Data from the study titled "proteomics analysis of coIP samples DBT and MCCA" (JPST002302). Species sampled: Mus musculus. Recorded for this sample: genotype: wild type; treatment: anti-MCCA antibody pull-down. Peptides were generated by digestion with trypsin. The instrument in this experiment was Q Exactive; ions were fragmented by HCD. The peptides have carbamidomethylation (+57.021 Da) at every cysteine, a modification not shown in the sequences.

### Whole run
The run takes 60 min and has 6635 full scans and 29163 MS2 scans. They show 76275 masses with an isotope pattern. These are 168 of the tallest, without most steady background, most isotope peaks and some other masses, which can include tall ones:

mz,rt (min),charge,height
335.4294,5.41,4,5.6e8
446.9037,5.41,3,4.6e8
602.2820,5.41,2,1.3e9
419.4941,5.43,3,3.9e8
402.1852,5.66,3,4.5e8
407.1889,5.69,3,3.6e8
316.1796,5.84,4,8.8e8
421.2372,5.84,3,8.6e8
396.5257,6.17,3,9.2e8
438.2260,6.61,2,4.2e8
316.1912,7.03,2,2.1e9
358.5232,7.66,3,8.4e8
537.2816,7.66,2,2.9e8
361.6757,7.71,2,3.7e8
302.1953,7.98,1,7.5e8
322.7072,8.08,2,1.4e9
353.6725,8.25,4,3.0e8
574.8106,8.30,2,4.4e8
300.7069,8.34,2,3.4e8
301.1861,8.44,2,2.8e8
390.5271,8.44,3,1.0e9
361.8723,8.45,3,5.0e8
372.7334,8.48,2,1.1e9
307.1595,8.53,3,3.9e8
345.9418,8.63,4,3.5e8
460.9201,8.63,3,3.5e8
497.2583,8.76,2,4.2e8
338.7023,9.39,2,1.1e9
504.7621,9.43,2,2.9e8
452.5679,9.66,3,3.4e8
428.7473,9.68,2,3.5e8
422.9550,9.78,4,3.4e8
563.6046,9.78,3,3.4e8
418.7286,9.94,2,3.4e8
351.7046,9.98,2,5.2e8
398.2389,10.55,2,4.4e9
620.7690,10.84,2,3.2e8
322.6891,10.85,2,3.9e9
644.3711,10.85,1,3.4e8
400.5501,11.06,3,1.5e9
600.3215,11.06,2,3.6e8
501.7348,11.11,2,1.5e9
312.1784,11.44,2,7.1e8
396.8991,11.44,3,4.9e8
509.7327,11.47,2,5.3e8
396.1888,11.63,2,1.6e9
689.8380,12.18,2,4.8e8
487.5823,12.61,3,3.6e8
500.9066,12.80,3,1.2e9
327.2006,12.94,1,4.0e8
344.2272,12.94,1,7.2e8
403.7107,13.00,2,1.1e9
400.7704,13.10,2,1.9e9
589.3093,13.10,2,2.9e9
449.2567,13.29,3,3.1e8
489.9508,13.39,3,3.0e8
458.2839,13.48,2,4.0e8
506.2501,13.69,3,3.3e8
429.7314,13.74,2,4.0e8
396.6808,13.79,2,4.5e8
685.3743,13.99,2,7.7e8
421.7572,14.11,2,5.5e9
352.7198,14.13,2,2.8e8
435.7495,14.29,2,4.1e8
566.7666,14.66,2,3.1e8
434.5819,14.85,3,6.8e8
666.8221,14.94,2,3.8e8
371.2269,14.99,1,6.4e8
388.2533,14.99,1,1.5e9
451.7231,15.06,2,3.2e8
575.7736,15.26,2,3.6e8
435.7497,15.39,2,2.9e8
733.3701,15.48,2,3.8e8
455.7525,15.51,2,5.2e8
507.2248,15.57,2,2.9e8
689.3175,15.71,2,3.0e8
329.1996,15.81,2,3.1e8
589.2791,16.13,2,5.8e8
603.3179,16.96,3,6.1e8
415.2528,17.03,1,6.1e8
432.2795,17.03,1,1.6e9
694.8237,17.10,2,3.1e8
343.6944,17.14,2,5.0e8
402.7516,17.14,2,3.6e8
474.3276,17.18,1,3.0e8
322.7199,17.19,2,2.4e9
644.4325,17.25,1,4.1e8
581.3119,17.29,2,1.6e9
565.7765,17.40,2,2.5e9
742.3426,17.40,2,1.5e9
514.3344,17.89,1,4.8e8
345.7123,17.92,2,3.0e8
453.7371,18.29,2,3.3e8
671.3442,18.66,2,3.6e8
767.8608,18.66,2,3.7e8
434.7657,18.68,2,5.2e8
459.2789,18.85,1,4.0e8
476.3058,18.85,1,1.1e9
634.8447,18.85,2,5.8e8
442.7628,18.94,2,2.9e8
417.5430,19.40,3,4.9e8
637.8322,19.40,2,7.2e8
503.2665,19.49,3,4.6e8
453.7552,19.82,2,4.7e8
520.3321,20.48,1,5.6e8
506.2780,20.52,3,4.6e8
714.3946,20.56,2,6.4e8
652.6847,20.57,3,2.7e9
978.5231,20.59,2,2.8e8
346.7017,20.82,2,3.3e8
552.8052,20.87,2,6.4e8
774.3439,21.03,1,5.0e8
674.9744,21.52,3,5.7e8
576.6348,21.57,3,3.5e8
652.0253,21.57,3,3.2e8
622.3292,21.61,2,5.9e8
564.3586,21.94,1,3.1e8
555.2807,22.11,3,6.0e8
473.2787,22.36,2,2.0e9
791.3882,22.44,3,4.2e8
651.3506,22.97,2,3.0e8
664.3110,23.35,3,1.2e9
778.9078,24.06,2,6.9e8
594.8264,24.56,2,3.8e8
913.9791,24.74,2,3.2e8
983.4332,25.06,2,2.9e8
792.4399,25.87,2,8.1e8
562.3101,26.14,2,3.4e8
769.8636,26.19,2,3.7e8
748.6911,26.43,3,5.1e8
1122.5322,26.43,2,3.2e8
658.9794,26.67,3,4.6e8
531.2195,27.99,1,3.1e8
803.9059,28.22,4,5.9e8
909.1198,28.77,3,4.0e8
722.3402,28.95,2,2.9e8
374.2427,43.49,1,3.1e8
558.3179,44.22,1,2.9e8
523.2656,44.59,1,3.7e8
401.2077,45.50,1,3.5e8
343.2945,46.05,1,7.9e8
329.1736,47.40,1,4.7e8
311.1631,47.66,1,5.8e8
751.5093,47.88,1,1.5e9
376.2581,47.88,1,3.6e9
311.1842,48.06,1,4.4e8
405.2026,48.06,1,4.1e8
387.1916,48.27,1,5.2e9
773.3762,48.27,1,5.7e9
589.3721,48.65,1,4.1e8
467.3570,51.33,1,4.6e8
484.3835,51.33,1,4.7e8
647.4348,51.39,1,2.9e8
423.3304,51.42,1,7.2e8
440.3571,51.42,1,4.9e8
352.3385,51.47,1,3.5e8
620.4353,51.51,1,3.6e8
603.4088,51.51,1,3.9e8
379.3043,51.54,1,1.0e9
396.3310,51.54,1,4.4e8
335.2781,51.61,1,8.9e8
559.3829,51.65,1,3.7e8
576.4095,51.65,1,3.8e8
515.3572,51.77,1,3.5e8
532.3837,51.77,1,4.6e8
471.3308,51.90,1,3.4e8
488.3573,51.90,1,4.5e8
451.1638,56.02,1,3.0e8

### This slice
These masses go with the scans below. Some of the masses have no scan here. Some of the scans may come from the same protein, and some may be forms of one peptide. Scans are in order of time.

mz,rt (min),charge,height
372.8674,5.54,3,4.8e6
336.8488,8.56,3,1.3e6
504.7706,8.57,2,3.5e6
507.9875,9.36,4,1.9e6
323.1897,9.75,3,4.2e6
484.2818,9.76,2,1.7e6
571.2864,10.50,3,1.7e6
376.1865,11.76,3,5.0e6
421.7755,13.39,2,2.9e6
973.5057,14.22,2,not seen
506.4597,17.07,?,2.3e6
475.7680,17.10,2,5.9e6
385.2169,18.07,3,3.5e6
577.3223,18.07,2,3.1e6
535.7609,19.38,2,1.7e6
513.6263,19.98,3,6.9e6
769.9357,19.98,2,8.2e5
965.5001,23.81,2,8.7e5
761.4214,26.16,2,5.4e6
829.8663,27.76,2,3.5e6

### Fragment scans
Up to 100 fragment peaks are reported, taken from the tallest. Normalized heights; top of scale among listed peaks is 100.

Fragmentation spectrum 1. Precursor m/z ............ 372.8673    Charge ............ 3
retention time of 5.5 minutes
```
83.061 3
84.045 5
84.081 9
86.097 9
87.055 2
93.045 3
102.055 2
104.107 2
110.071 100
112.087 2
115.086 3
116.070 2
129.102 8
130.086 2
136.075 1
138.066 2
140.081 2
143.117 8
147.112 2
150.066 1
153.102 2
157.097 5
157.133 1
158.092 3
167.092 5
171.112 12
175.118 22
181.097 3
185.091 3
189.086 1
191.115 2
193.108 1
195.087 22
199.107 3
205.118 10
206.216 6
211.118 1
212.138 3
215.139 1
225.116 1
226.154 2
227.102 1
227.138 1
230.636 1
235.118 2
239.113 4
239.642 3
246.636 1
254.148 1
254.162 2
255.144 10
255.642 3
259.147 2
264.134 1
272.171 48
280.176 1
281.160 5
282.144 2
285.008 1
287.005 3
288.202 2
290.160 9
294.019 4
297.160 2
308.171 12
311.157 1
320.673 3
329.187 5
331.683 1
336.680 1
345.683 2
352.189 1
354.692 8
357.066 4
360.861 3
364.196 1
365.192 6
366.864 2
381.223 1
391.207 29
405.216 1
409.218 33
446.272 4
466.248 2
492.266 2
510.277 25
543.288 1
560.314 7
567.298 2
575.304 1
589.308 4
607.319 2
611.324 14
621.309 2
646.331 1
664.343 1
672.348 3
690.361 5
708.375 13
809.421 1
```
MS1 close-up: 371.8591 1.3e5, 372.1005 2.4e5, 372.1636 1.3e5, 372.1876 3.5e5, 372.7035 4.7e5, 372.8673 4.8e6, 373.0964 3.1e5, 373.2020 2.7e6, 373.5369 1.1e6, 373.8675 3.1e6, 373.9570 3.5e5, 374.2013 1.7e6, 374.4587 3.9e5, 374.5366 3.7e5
Leading candidate: HGLTPTTHPR
Confidence in the match: 99%
Protein: a variant or close relative of Muscular LMNA-interacting protein (Mlip, Q5FW52)
Peak identities:
- imm(L/I), 86.097
- imm(H), 110.071
- imm(R-NH3), 112.087
- int GL-CO, 143.117
- y1-NH3, 158.092
- a2, 167.092
- int GL, 171.112
- y1, 175.118
- int TP-H2O, 181.097
- b2, 195.087
- int TP, 199.107
- y3^2, 205.118
- int TH-CO, 211.118
- int LT, 215.139
- int HP, 235.118
- int TH, 239.113
- y4-H2O^2, 246.636
- y2-H2O, 254.162
- y2-NH3, 255.144
- y4^2, 255.642
- y2, 272.171
- a3, 280.176
- b3-H2O, 290.160
- y5-H2O^2, 297.160
- b3, 308.171
- b7-H2O^2, 345.683
- p-H2O^3, 366.864
- a4, 381.223
- b4-H2O, 391.207
- y7^2, 405.216
- b4, 409.218
- y4-H2O, 492.266
- y4, 510.277
- b6-H2O, 589.308
- b6, 607.319
- y5, 611.324
- b7-H2O, 690.361
- y7, 809.421

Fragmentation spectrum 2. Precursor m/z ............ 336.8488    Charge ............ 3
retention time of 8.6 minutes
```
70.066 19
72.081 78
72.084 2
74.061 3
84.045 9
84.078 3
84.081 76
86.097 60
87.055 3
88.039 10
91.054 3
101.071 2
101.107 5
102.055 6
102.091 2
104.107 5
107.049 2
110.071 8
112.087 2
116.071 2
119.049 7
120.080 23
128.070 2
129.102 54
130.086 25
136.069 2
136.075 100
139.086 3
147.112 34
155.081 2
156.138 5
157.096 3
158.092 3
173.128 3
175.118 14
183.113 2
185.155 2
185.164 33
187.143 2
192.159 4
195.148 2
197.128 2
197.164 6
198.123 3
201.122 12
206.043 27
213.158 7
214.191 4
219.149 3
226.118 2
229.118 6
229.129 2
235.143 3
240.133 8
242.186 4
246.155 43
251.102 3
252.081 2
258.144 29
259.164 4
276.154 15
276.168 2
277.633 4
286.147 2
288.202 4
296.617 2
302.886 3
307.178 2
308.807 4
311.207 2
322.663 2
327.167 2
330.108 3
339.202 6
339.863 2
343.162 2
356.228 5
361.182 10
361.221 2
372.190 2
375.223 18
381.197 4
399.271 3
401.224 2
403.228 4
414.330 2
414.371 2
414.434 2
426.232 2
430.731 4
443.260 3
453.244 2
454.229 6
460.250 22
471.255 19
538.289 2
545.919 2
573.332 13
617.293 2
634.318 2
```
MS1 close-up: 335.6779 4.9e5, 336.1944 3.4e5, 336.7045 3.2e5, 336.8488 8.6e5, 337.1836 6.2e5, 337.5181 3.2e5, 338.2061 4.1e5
Leading candidate: KINDYVEK
Confidence in the match: 99%
Protein: Alpha-1-antiproteinase (SERPINA1, P34955, Bos taurus), a common contaminant
Peak identities:
- imm(V), 72.081
- y1^2, 74.061
- imm(E-H2O), 84.045
- imm(K-NH3), 84.081
- imm(L/I), 86.097
- imm(N), 87.055
- imm(D), 88.039
- a1, 101.107
- imm(E), 102.055
- y1-H2O, 129.102
- y1-NH3, 130.086
- imm(Y), 136.075
- y1, 147.112
- int VE-CO, 201.122
- a2, 214.191
- int VE, 229.118
- b2, 242.186
- y2-H2O, 258.144
- y2, 276.154
- b3-NH3, 339.202
- int IND, 343.162
- b3, 356.228
- y3, 375.223
- a4, 443.260
- b4-H2O, 453.244
- b4-NH3, 454.229
- b4, 471.255
- y4, 538.289
- b5-NH3, 617.293
- b5, 634.318

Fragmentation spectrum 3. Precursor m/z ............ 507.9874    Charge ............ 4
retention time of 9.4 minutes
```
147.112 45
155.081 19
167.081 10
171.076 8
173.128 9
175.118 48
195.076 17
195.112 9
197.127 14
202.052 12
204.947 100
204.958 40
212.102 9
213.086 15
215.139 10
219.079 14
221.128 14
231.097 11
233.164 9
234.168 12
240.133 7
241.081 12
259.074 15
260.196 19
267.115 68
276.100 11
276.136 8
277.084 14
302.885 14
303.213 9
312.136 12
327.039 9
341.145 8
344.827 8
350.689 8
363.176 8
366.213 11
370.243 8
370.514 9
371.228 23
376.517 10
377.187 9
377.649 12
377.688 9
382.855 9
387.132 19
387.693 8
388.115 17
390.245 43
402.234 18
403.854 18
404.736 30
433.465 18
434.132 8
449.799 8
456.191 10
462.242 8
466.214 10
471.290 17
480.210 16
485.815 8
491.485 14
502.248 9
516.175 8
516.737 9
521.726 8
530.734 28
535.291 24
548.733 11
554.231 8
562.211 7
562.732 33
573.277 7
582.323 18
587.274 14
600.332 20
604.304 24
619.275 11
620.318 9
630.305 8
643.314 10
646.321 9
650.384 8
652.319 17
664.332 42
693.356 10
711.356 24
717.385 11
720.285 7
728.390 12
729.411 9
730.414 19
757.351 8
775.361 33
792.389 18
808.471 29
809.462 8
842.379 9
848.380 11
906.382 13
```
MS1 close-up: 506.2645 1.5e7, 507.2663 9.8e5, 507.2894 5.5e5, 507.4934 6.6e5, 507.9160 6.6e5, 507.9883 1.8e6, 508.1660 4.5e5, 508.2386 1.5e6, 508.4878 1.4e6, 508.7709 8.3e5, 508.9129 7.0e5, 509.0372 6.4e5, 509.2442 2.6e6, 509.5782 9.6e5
Leading candidate: AMKDEEKM(diox)ELQEM(ox)QLK
Confidence in the match: 25%
Not ruled out: AM(diox)KDEEKMELQEM(ox)QLK, probability 10%
Protein: Tropomyosin beta chain (Tpm2, P58774), if the peptide is right
Peak identities, assuming the first:
- y1, 147.112
- y2, 260.196
- y3-H2O, 370.243
- y3-NH3, 371.228
- y6-H2O^2, 387.693
- y4-CH4SO, 471.290
- y4, 535.291
- b9^2, 562.732
- y5-CH4SO, 600.332
- b10^2, 619.275
- y5-H2O, 646.321
- y5, 664.332
- y6-CH4SO, 728.390
- y6-NH3, 775.361
- y6, 792.389

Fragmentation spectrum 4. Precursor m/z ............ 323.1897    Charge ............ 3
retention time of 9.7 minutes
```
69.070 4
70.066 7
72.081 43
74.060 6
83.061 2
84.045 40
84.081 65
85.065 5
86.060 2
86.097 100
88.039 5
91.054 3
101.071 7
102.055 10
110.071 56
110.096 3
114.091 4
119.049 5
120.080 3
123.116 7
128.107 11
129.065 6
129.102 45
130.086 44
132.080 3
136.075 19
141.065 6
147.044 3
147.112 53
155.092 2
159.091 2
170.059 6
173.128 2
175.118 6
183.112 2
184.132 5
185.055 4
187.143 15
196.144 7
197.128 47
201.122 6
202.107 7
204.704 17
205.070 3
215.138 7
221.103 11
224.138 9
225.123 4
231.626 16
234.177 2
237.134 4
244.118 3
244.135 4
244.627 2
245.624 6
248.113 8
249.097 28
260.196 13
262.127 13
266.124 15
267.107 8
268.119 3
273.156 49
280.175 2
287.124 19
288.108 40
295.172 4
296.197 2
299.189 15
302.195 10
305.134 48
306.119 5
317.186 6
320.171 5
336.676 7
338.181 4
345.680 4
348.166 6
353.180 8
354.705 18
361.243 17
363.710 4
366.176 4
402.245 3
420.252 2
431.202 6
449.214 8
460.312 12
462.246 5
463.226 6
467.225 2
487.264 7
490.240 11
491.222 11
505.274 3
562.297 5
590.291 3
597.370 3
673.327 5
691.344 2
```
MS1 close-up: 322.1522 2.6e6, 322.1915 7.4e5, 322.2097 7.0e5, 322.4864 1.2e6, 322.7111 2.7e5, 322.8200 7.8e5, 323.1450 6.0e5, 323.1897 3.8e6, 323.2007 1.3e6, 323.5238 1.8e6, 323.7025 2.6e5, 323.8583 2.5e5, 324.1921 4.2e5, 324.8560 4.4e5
Leading candidate: QLEHVTIK
Confidence in the match: 99%
Protein: Laforin (Epm2a, Q9WUA5)
Peak identities:
- imm(V), 72.081
- y1^2, 74.060
- imm(E-H2O), 84.045
- imm(K-NH3), 84.081
- imm(L/I), 86.097
- a1, 101.071
- imm(E), 102.055
- imm(H), 110.071
- y1-H2O, 129.102
- y1-NH3, 130.086
- y1, 147.112
- b2-H2O, 224.138
- b2-NH3, 225.123
- b4-H2O^2, 245.624
- y2, 260.196
- y5^2, 299.189
- p-H2O^3, 317.186
- int HVT-H2O, 320.171
- int HVT, 338.181
- b6-H2O^2, 345.680
- int EHV-H2O, 348.166
- b3-H2O, 353.180
- y6-H2O^2, 354.705
- y3, 361.243
- y6^2, 363.710
- int EHV, 366.176
- y7^2, 420.252
- y4, 460.312
- int EHVT, 467.225
- b4-H2O, 490.240
- b4-NH3, 491.222
- b5-NH3, 590.291
- y5, 597.370
- b6-NH3, 691.344

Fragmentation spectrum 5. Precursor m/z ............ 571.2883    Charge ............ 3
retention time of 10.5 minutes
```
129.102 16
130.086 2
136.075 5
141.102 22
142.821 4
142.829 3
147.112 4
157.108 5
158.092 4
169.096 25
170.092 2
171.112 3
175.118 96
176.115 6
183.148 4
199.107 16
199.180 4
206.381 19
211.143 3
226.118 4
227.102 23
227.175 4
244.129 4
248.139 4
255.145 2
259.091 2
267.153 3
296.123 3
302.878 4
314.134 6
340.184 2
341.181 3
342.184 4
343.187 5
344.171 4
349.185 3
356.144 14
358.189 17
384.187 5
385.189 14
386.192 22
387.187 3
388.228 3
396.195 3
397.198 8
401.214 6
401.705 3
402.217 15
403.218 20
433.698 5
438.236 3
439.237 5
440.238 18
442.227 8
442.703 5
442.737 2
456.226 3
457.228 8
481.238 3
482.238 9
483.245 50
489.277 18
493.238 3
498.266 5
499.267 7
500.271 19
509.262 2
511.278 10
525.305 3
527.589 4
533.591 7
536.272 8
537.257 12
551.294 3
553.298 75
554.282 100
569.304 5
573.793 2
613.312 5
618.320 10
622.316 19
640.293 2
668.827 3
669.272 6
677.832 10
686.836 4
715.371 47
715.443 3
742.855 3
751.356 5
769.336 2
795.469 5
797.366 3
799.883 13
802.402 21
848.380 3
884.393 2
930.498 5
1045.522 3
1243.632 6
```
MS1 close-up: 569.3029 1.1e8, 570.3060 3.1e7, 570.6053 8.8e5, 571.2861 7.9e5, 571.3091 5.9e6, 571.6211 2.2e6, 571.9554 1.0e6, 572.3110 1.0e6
Leading candidate: IPEEPTDKSPETVNR
Confidence in the match: 99%
Protein: Muscular LMNA-interacting protein (Mlip, Q5FW52)
Peak identities:
- y1-H2O, 157.108
- y1-NH3, 158.092
- y1, 175.118
- a2, 183.148
- b2, 211.143
- int PTD-H2O, 296.123
- int PTD, 314.134
- b3, 340.184
- y6-H2O^2, 349.185
- int PEE, 356.144
- y6^2, 358.189
- y3, 388.228
- y7^2, 401.705
- int PTDK, 442.227
- y4, 489.277
- y14^3, 533.591
- y10^2, 573.793
- y11-H2O^2, 613.312
- y5, 618.320
- y11^2, 622.316
- int PEEPTD, 669.272
- y12-H2O^2, 677.832
- y12^2, 686.836
- y6, 715.371
- y13^2, 751.356
- y14^2, 799.883
- y7, 802.402
- y8, 930.498
- y9, 1045.522
- y11, 1243.632

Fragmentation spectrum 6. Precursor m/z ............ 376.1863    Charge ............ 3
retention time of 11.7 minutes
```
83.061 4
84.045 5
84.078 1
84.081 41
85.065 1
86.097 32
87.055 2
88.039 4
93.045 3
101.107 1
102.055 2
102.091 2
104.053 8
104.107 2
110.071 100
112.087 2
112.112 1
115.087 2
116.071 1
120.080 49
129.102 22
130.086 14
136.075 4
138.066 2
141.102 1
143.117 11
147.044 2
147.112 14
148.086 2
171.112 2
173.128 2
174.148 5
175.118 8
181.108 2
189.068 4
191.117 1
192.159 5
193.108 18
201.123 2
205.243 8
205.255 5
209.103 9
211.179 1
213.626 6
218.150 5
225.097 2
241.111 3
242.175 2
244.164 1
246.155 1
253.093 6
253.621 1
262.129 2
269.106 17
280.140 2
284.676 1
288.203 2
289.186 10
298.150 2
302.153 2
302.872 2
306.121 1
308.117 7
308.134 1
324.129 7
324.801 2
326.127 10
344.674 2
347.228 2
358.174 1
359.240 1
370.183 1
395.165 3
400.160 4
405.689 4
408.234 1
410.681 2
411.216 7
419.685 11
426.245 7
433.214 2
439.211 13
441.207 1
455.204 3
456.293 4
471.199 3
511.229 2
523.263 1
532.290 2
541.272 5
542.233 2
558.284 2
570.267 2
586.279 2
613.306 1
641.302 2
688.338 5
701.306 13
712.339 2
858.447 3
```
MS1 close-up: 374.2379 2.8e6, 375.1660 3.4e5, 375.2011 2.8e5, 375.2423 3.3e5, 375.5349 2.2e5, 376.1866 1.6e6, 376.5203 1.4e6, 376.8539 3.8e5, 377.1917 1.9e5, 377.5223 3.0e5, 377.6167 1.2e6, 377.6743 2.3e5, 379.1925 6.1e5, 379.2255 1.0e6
Leading candidate: HMGLFDHAAK
Confidence in the match: 99%
Protein: Isocitrate dehydrogenase [NAD] subunit alpha, mitochondrial (Idh3a, Q9D6R2)
Peak identities:
- imm(K-NH3), 84.081
- imm(L/I), 86.097
- imm(D), 88.039
- imm(K), 101.107
- imm(M), 104.053
- imm(H), 110.071
- imm(F), 120.080
- y1-H2O, 129.102
- y1-NH3, 130.086
- int GL-CO, 143.117
- y1, 147.112
- int GL, 171.112
- int HA-CO, 181.108
- int MG, 189.068
- y2-NH3, 201.123
- int HA, 209.103
- y4^2, 213.626
- y2, 218.150
- int DH-CO, 225.097
- a2, 241.111
- int DH, 253.093
- b2, 269.106
- int HAA, 280.140
- y3, 289.186
- int MGL, 302.153
- b3-H2O, 308.117
- int DHA, 324.129
- b3, 326.127
- y6^2, 344.674
- p-H2O^3, 370.183
- int DHAA, 395.165
- int FDH, 400.160
- y4-H2O, 408.234
- b7-H2O^2, 410.681
- a4, 411.216
- b7^2, 419.685
- y4, 426.245
- b4, 439.211
- b8^2, 455.204
- int FDHA, 471.199
- y5-H2O, 523.263
- y5, 541.272
- a5, 558.284
- b5, 586.279
- y6, 688.338
- b6, 701.306
- y8, 858.447

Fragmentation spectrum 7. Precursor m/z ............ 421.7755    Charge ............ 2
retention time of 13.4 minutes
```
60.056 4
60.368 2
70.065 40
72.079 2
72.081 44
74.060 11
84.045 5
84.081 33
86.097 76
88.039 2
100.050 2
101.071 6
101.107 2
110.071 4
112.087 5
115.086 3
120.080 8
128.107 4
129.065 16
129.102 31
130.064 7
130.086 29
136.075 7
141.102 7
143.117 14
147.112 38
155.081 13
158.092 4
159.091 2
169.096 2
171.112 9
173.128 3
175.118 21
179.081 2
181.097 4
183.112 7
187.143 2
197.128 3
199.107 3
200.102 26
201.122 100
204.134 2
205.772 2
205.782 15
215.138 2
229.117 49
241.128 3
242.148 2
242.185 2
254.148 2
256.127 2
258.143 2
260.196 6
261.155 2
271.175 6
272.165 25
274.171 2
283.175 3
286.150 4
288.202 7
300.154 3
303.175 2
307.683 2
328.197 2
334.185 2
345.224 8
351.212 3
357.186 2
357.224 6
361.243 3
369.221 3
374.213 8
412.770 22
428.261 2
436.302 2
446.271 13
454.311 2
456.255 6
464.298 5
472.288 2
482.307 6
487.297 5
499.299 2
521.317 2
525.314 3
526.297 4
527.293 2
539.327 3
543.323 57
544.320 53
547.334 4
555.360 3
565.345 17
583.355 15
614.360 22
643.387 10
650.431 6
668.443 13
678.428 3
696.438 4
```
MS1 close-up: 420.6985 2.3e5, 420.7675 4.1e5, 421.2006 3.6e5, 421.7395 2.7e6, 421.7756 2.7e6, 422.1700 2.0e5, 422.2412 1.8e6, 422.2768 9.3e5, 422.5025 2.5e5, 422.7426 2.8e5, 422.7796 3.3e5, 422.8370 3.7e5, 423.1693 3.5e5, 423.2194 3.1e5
Leading candidate: no reliable match

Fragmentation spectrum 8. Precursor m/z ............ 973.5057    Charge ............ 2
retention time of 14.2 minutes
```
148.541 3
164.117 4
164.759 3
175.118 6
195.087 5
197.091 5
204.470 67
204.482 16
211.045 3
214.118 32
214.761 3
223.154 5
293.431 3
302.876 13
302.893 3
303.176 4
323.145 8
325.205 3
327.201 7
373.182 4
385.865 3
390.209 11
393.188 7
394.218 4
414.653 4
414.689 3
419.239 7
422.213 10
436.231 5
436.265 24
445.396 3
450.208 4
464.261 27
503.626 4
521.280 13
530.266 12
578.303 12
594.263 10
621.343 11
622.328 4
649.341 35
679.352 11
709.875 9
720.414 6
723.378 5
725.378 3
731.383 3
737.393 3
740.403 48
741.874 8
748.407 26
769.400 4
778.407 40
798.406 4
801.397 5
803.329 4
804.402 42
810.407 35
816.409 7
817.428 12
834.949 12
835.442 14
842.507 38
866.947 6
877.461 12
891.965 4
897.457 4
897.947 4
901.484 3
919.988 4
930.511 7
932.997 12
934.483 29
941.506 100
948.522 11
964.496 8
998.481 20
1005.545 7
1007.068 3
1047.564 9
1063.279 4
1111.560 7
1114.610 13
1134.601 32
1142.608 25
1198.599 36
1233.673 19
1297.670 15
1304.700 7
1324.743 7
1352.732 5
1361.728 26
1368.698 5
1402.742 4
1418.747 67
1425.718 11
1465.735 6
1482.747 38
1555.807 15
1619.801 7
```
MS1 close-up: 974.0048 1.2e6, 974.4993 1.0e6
Leading candidate: VNIHGGAVSLGHPIGM(ox)SGAR
Confidence in the match: 99%
Protein: Acetyl-CoA acetyltransferase, mitochondrial (Acat1, Q8QZT1)
Peak identities:
- y1, 175.118
- int HG, 195.087
- b2-NH3, 197.091
- b2, 214.118
- y3, 303.176
- int HGGA, 323.145
- b3, 327.201
- y4-NH3, 373.182
- y4, 390.209
- int NIHG, 422.213
- a4, 436.265
- b4, 464.261
- b5, 521.280
- y6-CH4SO, 530.266
- b6, 578.303
- y6, 594.263
- a7, 621.343
- b7, 649.341
- y16-CH4SO^2, 709.875
- a8, 720.414
- b8-NH3, 731.383
- y8-CH4SO, 740.403
- y16^2, 741.874
- b8, 748.407
- y17-CH4SO^2, 778.407
- y17-H2O^2, 801.397
- y8, 804.402
- y17^2, 810.407
- b9-H2O, 817.428
- y18-CH4SO^2, 834.949
- b9, 835.442
- y18^2, 866.947
- y9-CH4SO, 877.461
- b10-H2O, 930.511
- y10-CH4SO, 934.483
- p-CH4SO^2, 941.506
- b10, 948.522
- p-H2O^2, 964.496
- y10, 998.481
- b11, 1005.545
- y11-CH4SO, 1047.564
- y11, 1111.560
- a12, 1114.610
- y12-CH4SO, 1134.601
- b12, 1142.608
- y12, 1198.599
- y13-CH4SO, 1233.673
- y13, 1297.670
- y14-CH4SO, 1304.700
- a14, 1324.743
- b14, 1352.732
- y15-CH4SO, 1361.728
- y14, 1368.698
- y16-CH4SO, 1418.747
- y15, 1425.718
- y16, 1482.747
- y17-CH4SO, 1555.807
- y17, 1619.801

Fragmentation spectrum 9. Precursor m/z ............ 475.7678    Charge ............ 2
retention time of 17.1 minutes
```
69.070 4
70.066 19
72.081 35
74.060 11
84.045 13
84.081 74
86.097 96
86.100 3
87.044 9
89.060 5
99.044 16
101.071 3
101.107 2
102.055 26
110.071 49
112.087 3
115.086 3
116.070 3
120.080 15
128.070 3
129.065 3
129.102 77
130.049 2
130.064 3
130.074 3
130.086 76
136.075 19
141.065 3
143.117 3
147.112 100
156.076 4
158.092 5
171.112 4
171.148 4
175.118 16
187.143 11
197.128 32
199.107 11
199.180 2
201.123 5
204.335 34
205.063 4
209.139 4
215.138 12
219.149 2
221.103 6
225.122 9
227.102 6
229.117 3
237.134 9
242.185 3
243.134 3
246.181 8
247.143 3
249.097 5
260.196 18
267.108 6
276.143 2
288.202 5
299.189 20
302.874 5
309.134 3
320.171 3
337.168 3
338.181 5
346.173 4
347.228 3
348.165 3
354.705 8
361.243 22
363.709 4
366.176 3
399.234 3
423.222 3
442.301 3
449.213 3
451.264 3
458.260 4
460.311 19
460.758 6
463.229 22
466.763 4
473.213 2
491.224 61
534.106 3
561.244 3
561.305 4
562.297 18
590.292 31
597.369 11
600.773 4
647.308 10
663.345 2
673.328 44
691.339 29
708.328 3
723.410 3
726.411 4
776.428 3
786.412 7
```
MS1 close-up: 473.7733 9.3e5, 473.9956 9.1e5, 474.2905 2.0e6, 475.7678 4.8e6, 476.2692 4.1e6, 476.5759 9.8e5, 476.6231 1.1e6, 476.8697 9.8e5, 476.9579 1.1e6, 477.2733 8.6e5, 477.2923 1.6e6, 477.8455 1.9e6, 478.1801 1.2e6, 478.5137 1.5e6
Relative to scan 4, the neutral mass is about 17.03 Da lighter. Shared peaks include scan 4's y1, y2, y3, y4, y5, y5^2 and y6^2.
Leading candidate: (pyro)-QLEHVTIK
Confidence in the match: 99%
Protein: Laforin (Epm2a, Q9WUA5)
Peak identities:
- imm(V), 72.081
- imm(T), 74.060
- a1, 84.045
- imm(K-NH3), 84.081
- imm(L/I), 86.097
- imm(Q), 101.071
- imm(K), 101.107
- imm(E), 102.055
- imm(H), 110.071
- y1-H2O, 129.102
- y1-NH3, 130.086
- y1, 147.112
- int TI-CO, 187.143
- a2, 197.128
- int VT, 201.123
- int HV-CO, 209.139
- int TI, 215.138
- b2, 225.122
- int HV, 237.134
- y2-H2O, 242.185
- int LE, 243.134
- int EH-H2O, 249.097
- y2, 260.196
- int EH, 267.108
- y5^2, 299.189
- int HVT-H2O, 320.171
- b6-H2O^2, 337.168
- int HVT, 338.181
- b6^2, 346.173
- int EHV-H2O, 348.165
- y6-H2O^2, 354.705
- y3, 361.243
- y6^2, 363.709
- int EHV, 366.176
- y4-H2O, 442.301
- int HVTI, 451.264
- y4, 460.311
- a4, 463.229
- p-H2O^2, 466.763
- b4-H2O, 473.213
- b4, 491.224
- a5, 562.297
- b5, 590.292
- y5, 597.369
- a6, 663.345
- b6-H2O, 673.328
- b6, 691.339
- y6, 726.411
- b7-H2O, 786.412

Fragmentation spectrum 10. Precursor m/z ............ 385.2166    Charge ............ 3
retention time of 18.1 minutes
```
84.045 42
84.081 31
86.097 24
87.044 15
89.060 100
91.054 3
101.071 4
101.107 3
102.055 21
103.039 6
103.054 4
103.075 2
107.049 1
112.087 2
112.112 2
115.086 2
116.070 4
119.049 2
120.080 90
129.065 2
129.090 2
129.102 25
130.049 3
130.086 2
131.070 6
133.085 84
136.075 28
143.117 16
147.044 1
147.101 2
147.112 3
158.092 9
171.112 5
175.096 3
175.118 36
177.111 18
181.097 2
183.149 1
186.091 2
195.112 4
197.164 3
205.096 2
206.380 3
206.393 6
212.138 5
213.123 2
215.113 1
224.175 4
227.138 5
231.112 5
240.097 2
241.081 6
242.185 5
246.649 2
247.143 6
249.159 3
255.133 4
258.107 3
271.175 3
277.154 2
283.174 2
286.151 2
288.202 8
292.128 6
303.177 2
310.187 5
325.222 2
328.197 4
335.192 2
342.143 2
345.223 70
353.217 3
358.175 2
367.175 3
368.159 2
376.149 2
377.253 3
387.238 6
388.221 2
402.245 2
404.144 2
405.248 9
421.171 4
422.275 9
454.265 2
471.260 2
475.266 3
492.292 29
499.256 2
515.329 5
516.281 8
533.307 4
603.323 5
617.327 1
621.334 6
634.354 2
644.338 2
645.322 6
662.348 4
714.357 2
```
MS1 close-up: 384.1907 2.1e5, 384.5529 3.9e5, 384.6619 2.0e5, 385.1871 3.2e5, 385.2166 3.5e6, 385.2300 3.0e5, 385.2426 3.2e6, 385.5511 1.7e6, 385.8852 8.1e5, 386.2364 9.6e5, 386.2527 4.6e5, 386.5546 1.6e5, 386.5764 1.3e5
Leading candidate: KLYQEFGIR
Confidence in the match: 99%
Protein: Mitochondrial carnitine/acylcarnitine carrier protein (Slc25a20, Q9Z2Z6)
Peak identities:
- imm(E-H2O), 84.045
- imm(K-NH3), 84.081
- imm(L/I), 86.097
- imm(Q), 101.071
- a1, 101.107
- imm(E), 102.055
- imm(R-NH3), 112.087
- imm(F), 120.080
- imm(Y), 136.075
- int GI-CO, 143.117
- y1-NH3, 158.092
- int GI, 171.112
- y1, 175.118
- int FG, 205.096
- b2-H2O, 224.175
- int QE-H2O, 240.097
- b2, 242.185
- y4^2, 246.649
- int LY-CO, 249.159
- int QE, 258.107
- y2-NH3, 271.175
- int LY, 277.154
- y2, 288.202
- int YQ, 292.128
- y3-NH3, 328.197
- y3, 345.223
- a3, 377.253
- b3-H2O, 387.238
- b3-NH3, 388.221
- b3, 405.248
- int YQE, 421.171
- y4-NH3, 475.266
- y4, 492.292
- b4-NH3, 516.281
- b4, 533.307
- y5-H2O, 603.323
- y5, 621.334
- a5, 634.354
- b5-H2O, 644.338
- b5-NH3, 645.322
- b5, 662.348

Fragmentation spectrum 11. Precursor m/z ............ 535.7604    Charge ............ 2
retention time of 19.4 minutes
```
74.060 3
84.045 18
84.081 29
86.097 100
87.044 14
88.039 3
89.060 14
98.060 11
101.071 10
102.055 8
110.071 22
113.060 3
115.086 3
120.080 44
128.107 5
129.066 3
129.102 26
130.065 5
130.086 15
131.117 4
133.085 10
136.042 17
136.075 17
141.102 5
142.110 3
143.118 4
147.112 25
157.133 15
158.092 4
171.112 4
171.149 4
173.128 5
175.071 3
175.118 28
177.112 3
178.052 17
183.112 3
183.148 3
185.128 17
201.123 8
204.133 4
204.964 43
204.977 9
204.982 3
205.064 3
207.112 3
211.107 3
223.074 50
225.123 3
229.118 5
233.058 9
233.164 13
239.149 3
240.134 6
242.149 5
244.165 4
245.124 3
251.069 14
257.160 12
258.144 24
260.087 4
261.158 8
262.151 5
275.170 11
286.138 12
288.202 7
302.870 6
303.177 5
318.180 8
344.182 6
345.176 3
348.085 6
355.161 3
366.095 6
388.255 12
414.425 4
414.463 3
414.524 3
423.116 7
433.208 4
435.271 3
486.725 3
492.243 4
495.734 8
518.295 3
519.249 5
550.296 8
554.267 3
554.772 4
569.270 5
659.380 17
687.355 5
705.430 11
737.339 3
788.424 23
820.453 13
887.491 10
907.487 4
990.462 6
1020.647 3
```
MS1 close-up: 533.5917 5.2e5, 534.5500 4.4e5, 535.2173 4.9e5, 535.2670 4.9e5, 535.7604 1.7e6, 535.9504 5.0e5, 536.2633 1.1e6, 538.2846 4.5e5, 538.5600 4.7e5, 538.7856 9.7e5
Leading candidate: M(diox)SDGLFLQK
Confidence in the match: 90%
Protein: Isocitrate dehydrogenase [NAD] subunit alpha, mitochondrial (Idh3a, Q9D6R2)
Peak identities:
- imm(Q-NH3), 84.045
- imm(K-NH3), 84.081
- imm(L/I), 86.097
- imm(D), 88.039
- imm(Q), 101.071
- imm(F), 120.080
- y1-H2O, 129.102
- y1-NH3, 130.086
- a1, 136.042
- y1, 147.112
- a2, 223.074
- b2-H2O, 233.058
- b2, 251.069
- y2-H2O, 257.160
- y2-NH3, 258.144
- int SDG, 260.087
- y2, 275.170
- int DGL, 286.138
- int GLF, 318.180
- b3-H2O, 348.085
- b3, 366.095
- y3, 388.255
- b4, 423.116
- int DGLF, 433.208
- y4-NH3, 518.295
- y6, 705.430
- y7, 820.453
- y8, 907.487

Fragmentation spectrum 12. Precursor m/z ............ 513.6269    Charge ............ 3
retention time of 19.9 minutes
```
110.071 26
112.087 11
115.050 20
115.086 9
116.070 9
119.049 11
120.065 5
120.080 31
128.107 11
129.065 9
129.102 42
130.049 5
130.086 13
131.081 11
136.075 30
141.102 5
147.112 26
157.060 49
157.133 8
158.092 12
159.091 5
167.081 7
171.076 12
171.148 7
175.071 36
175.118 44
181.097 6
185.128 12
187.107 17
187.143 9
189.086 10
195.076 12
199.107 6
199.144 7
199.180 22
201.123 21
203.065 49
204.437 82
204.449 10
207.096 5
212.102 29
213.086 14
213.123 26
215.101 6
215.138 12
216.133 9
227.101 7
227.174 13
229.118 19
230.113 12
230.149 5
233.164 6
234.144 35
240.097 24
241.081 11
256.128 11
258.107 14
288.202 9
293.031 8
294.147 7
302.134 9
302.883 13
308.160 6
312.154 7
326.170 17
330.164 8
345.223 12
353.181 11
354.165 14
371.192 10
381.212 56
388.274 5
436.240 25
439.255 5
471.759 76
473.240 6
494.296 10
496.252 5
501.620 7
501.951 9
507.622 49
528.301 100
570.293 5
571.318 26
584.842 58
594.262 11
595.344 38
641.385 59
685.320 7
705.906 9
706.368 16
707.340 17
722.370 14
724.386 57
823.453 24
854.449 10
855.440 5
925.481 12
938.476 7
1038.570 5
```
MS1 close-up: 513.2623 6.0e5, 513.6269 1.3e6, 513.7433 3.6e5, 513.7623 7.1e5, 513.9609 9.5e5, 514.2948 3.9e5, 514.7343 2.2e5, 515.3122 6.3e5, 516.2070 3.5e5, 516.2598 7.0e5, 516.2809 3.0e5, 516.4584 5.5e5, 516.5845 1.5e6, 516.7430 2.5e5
Leading candidate: QELLLAGSRPELGR
Confidence in the match: 99%
Protein: Laforin (Epm2a, Q9WUA5)
Peak identities:
- imm(R-NH3), 112.087
- y1-NH3, 158.092
- y1, 175.118
- a2, 230.113
- b2-H2O, 240.097
- b2-NH3, 241.081
- b2, 258.107
- y3, 345.223
- b3-H2O, 353.181
- b3-NH3, 354.165
- b3, 371.192
- y8^2, 436.240
- y9^2, 471.759
- p-H2O^3, 507.622
- y10^2, 528.301
- y5, 571.318
- y11^2, 584.842
- y12^2, 641.385
- y13^2, 705.906
- y8-NH3, 854.449
- y9-NH3, 925.481
- y10-NH3, 1038.570

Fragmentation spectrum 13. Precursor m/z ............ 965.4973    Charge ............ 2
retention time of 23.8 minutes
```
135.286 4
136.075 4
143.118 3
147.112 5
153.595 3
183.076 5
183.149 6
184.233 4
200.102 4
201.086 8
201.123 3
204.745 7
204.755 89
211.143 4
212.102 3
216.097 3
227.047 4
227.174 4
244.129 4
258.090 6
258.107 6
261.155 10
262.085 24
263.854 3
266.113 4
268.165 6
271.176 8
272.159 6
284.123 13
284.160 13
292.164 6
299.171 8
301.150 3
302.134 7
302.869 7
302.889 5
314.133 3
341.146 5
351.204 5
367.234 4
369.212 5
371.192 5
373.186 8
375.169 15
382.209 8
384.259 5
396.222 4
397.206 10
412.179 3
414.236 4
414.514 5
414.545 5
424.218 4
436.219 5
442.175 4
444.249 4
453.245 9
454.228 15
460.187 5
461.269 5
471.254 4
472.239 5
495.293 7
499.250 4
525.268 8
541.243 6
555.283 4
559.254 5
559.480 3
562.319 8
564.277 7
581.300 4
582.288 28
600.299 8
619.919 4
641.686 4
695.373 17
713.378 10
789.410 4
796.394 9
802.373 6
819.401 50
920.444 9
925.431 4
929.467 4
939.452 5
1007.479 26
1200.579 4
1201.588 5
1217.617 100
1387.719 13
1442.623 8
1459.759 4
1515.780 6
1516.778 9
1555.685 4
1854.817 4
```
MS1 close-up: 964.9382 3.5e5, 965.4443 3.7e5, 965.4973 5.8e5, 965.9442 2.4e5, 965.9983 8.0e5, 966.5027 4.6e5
Leading candidate: Q(deam)ATLGAGLPISTPCTTVNK
Confidence in the match: 95%
Protein: Acetyl-CoA acetyltransferase, mitochondrial (Acat1, Q8QZT1)
Peak identities:
- y1, 147.112
- b2-H2O, 183.076
- int LP-CO, 183.149
- b2, 201.086
- int IS, 201.123
- int LP, 211.143
- y2-NH3, 244.129
- int PC, 258.090
- y2, 261.155
- int CT, 262.085
- int GLP, 268.165
- int TLG, 272.159
- b3-H2O, 284.123
- int LGAG, 299.171
- b3, 302.134
- b4-H2O, 397.206
- y4-NH3, 444.249
- b5-H2O, 454.228
- int TPCT, 460.187
- y4, 461.269
- b5, 472.239
- b6-H2O, 525.268
- int PCTTV, 559.254
- y5, 562.319
- b7-H2O, 582.288
- b7, 600.299
- b8-H2O, 695.373
- b8, 713.378
- y7-NH3, 802.373
- y7, 819.401
- y8, 920.444
- y9, 1007.479
- y11-NH3, 1200.579
- y11-NH3 M+1, 1201.588
- y11, 1217.617
- y13, 1387.719
- y15, 1515.780
- y15 M+1, 1516.778

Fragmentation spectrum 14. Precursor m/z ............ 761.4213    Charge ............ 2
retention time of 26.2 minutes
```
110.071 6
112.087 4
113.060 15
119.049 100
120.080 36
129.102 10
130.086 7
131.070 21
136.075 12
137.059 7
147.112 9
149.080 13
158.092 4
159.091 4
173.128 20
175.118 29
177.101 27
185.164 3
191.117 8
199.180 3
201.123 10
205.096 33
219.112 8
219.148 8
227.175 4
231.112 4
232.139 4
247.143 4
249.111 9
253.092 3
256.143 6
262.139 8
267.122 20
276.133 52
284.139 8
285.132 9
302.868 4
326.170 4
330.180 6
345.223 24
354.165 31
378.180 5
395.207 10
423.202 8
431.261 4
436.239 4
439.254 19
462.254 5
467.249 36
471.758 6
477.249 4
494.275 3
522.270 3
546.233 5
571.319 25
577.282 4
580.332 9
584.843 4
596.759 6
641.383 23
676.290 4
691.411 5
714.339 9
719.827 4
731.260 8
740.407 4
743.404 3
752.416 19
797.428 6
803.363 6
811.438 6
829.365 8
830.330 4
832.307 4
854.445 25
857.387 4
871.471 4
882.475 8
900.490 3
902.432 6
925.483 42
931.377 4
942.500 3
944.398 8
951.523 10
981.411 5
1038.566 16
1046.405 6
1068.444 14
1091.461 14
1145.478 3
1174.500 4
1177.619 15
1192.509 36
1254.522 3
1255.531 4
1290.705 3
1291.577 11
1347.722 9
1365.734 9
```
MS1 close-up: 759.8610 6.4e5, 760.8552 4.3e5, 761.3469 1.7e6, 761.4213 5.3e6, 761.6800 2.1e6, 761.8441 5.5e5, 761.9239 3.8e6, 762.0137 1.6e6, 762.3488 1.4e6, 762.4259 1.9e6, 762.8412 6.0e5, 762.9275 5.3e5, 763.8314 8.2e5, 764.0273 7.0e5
Against scan 12, this peptide measures about 17.03 Da lighter. The peaks in common include that scan's y1, y3, y5, y8^2, y9^2, y11^2 and y12^2. Shifted by that mass: scan 12's b3 to 354.165.
Leading candidate: (pyro)-QELLLAGSRPELGR
Confidence in the match: 99%
Protein: Laforin (Epm2a, Q9WUA5)
Peak identities:
- imm(R-NH3), 112.087
- y1-NH3, 158.092
- y1, 175.118
- y2, 232.139
- a3, 326.170
- y3, 345.223
- b3, 354.165
- y8^2, 436.239
- a4, 439.254
- b4, 467.249
- y9^2, 471.758
- y5, 571.319
- b5, 580.332
- y11^2, 584.843
- y12^2, 641.383
- p-H2O^2, 752.416
- y7-NH3, 797.428
- y8-NH3, 854.445
- y8, 871.471
- y9-NH3, 925.483
- y9, 942.500
- b9, 951.523
- y10-NH3, 1038.566
- b11, 1177.619
- b12, 1290.705
- b13, 1347.722

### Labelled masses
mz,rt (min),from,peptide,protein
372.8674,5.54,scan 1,HGLTPTTHPR,a variant or close relative of Mlip
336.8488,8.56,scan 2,KINDYVEK,"SERPINA1 of Bos taurus, a contaminant"
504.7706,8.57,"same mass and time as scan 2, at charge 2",KINDYVEK,"SERPINA1 of Bos taurus, a contaminant"
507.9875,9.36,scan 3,AMKDEEKM(diox)ELQEM(ox)QLK (only a guess),"Tpm2, if the peptide is right"
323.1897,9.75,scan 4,QLEHVTIK,Epm2a
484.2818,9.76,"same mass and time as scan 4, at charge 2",QLEHVTIK,Epm2a
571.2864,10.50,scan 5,IPEEPTDKSPETVNR,Mlip
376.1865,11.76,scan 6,HMGLFDHAAK,Idh3a
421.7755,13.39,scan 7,unlabelled,-
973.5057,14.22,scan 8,VNIHGGAVSLGHPIGM(ox)SGAR,Acat1
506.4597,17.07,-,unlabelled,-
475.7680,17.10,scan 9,(pyro)-QLEHVTIK,Epm2a
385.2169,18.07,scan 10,KLYQEFGIR,Slc25a20
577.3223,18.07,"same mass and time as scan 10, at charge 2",KLYQEFGIR,Slc25a20
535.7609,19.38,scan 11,M(diox)SDGLFLQK,Idh3a
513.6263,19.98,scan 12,QELLLAGSRPELGR,Epm2a
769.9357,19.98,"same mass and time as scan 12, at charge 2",QELLLAGSRPELGR,Epm2a
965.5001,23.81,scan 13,Q(deam)ATLGAGLPISTPCTTVNK,Acat1
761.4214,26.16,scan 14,(pyro)-QELLLAGSRPELGR,Epm2a
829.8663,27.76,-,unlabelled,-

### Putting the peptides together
- Scans 1 and 5: 2 peptides of Muscular LMNA-interacting protein (Mlip, Q5FW52) or of its close relatives.
- Scans 4, 9, 12 and 14: 2 peptides of Laforin (Epm2a, Q9WUA5). These scans cover residues 18-31 and 171-178 of its 330 residues.
- Scans 6 and 11: 2 peptides of Isocitrate dehydrogenase [NAD] subunit alpha, mitochondrial (Idh3a, Q9D6R2). These scans cover residues 206-214 and 317-326 of its 366 residues.
- Scans 8 and 13: 2 peptides of Acetyl-CoA acetyltransferase, mitochondrial (Acat1, Q8QZT1). These scans cover residues 103-121 and 371-390 of its 424 residues.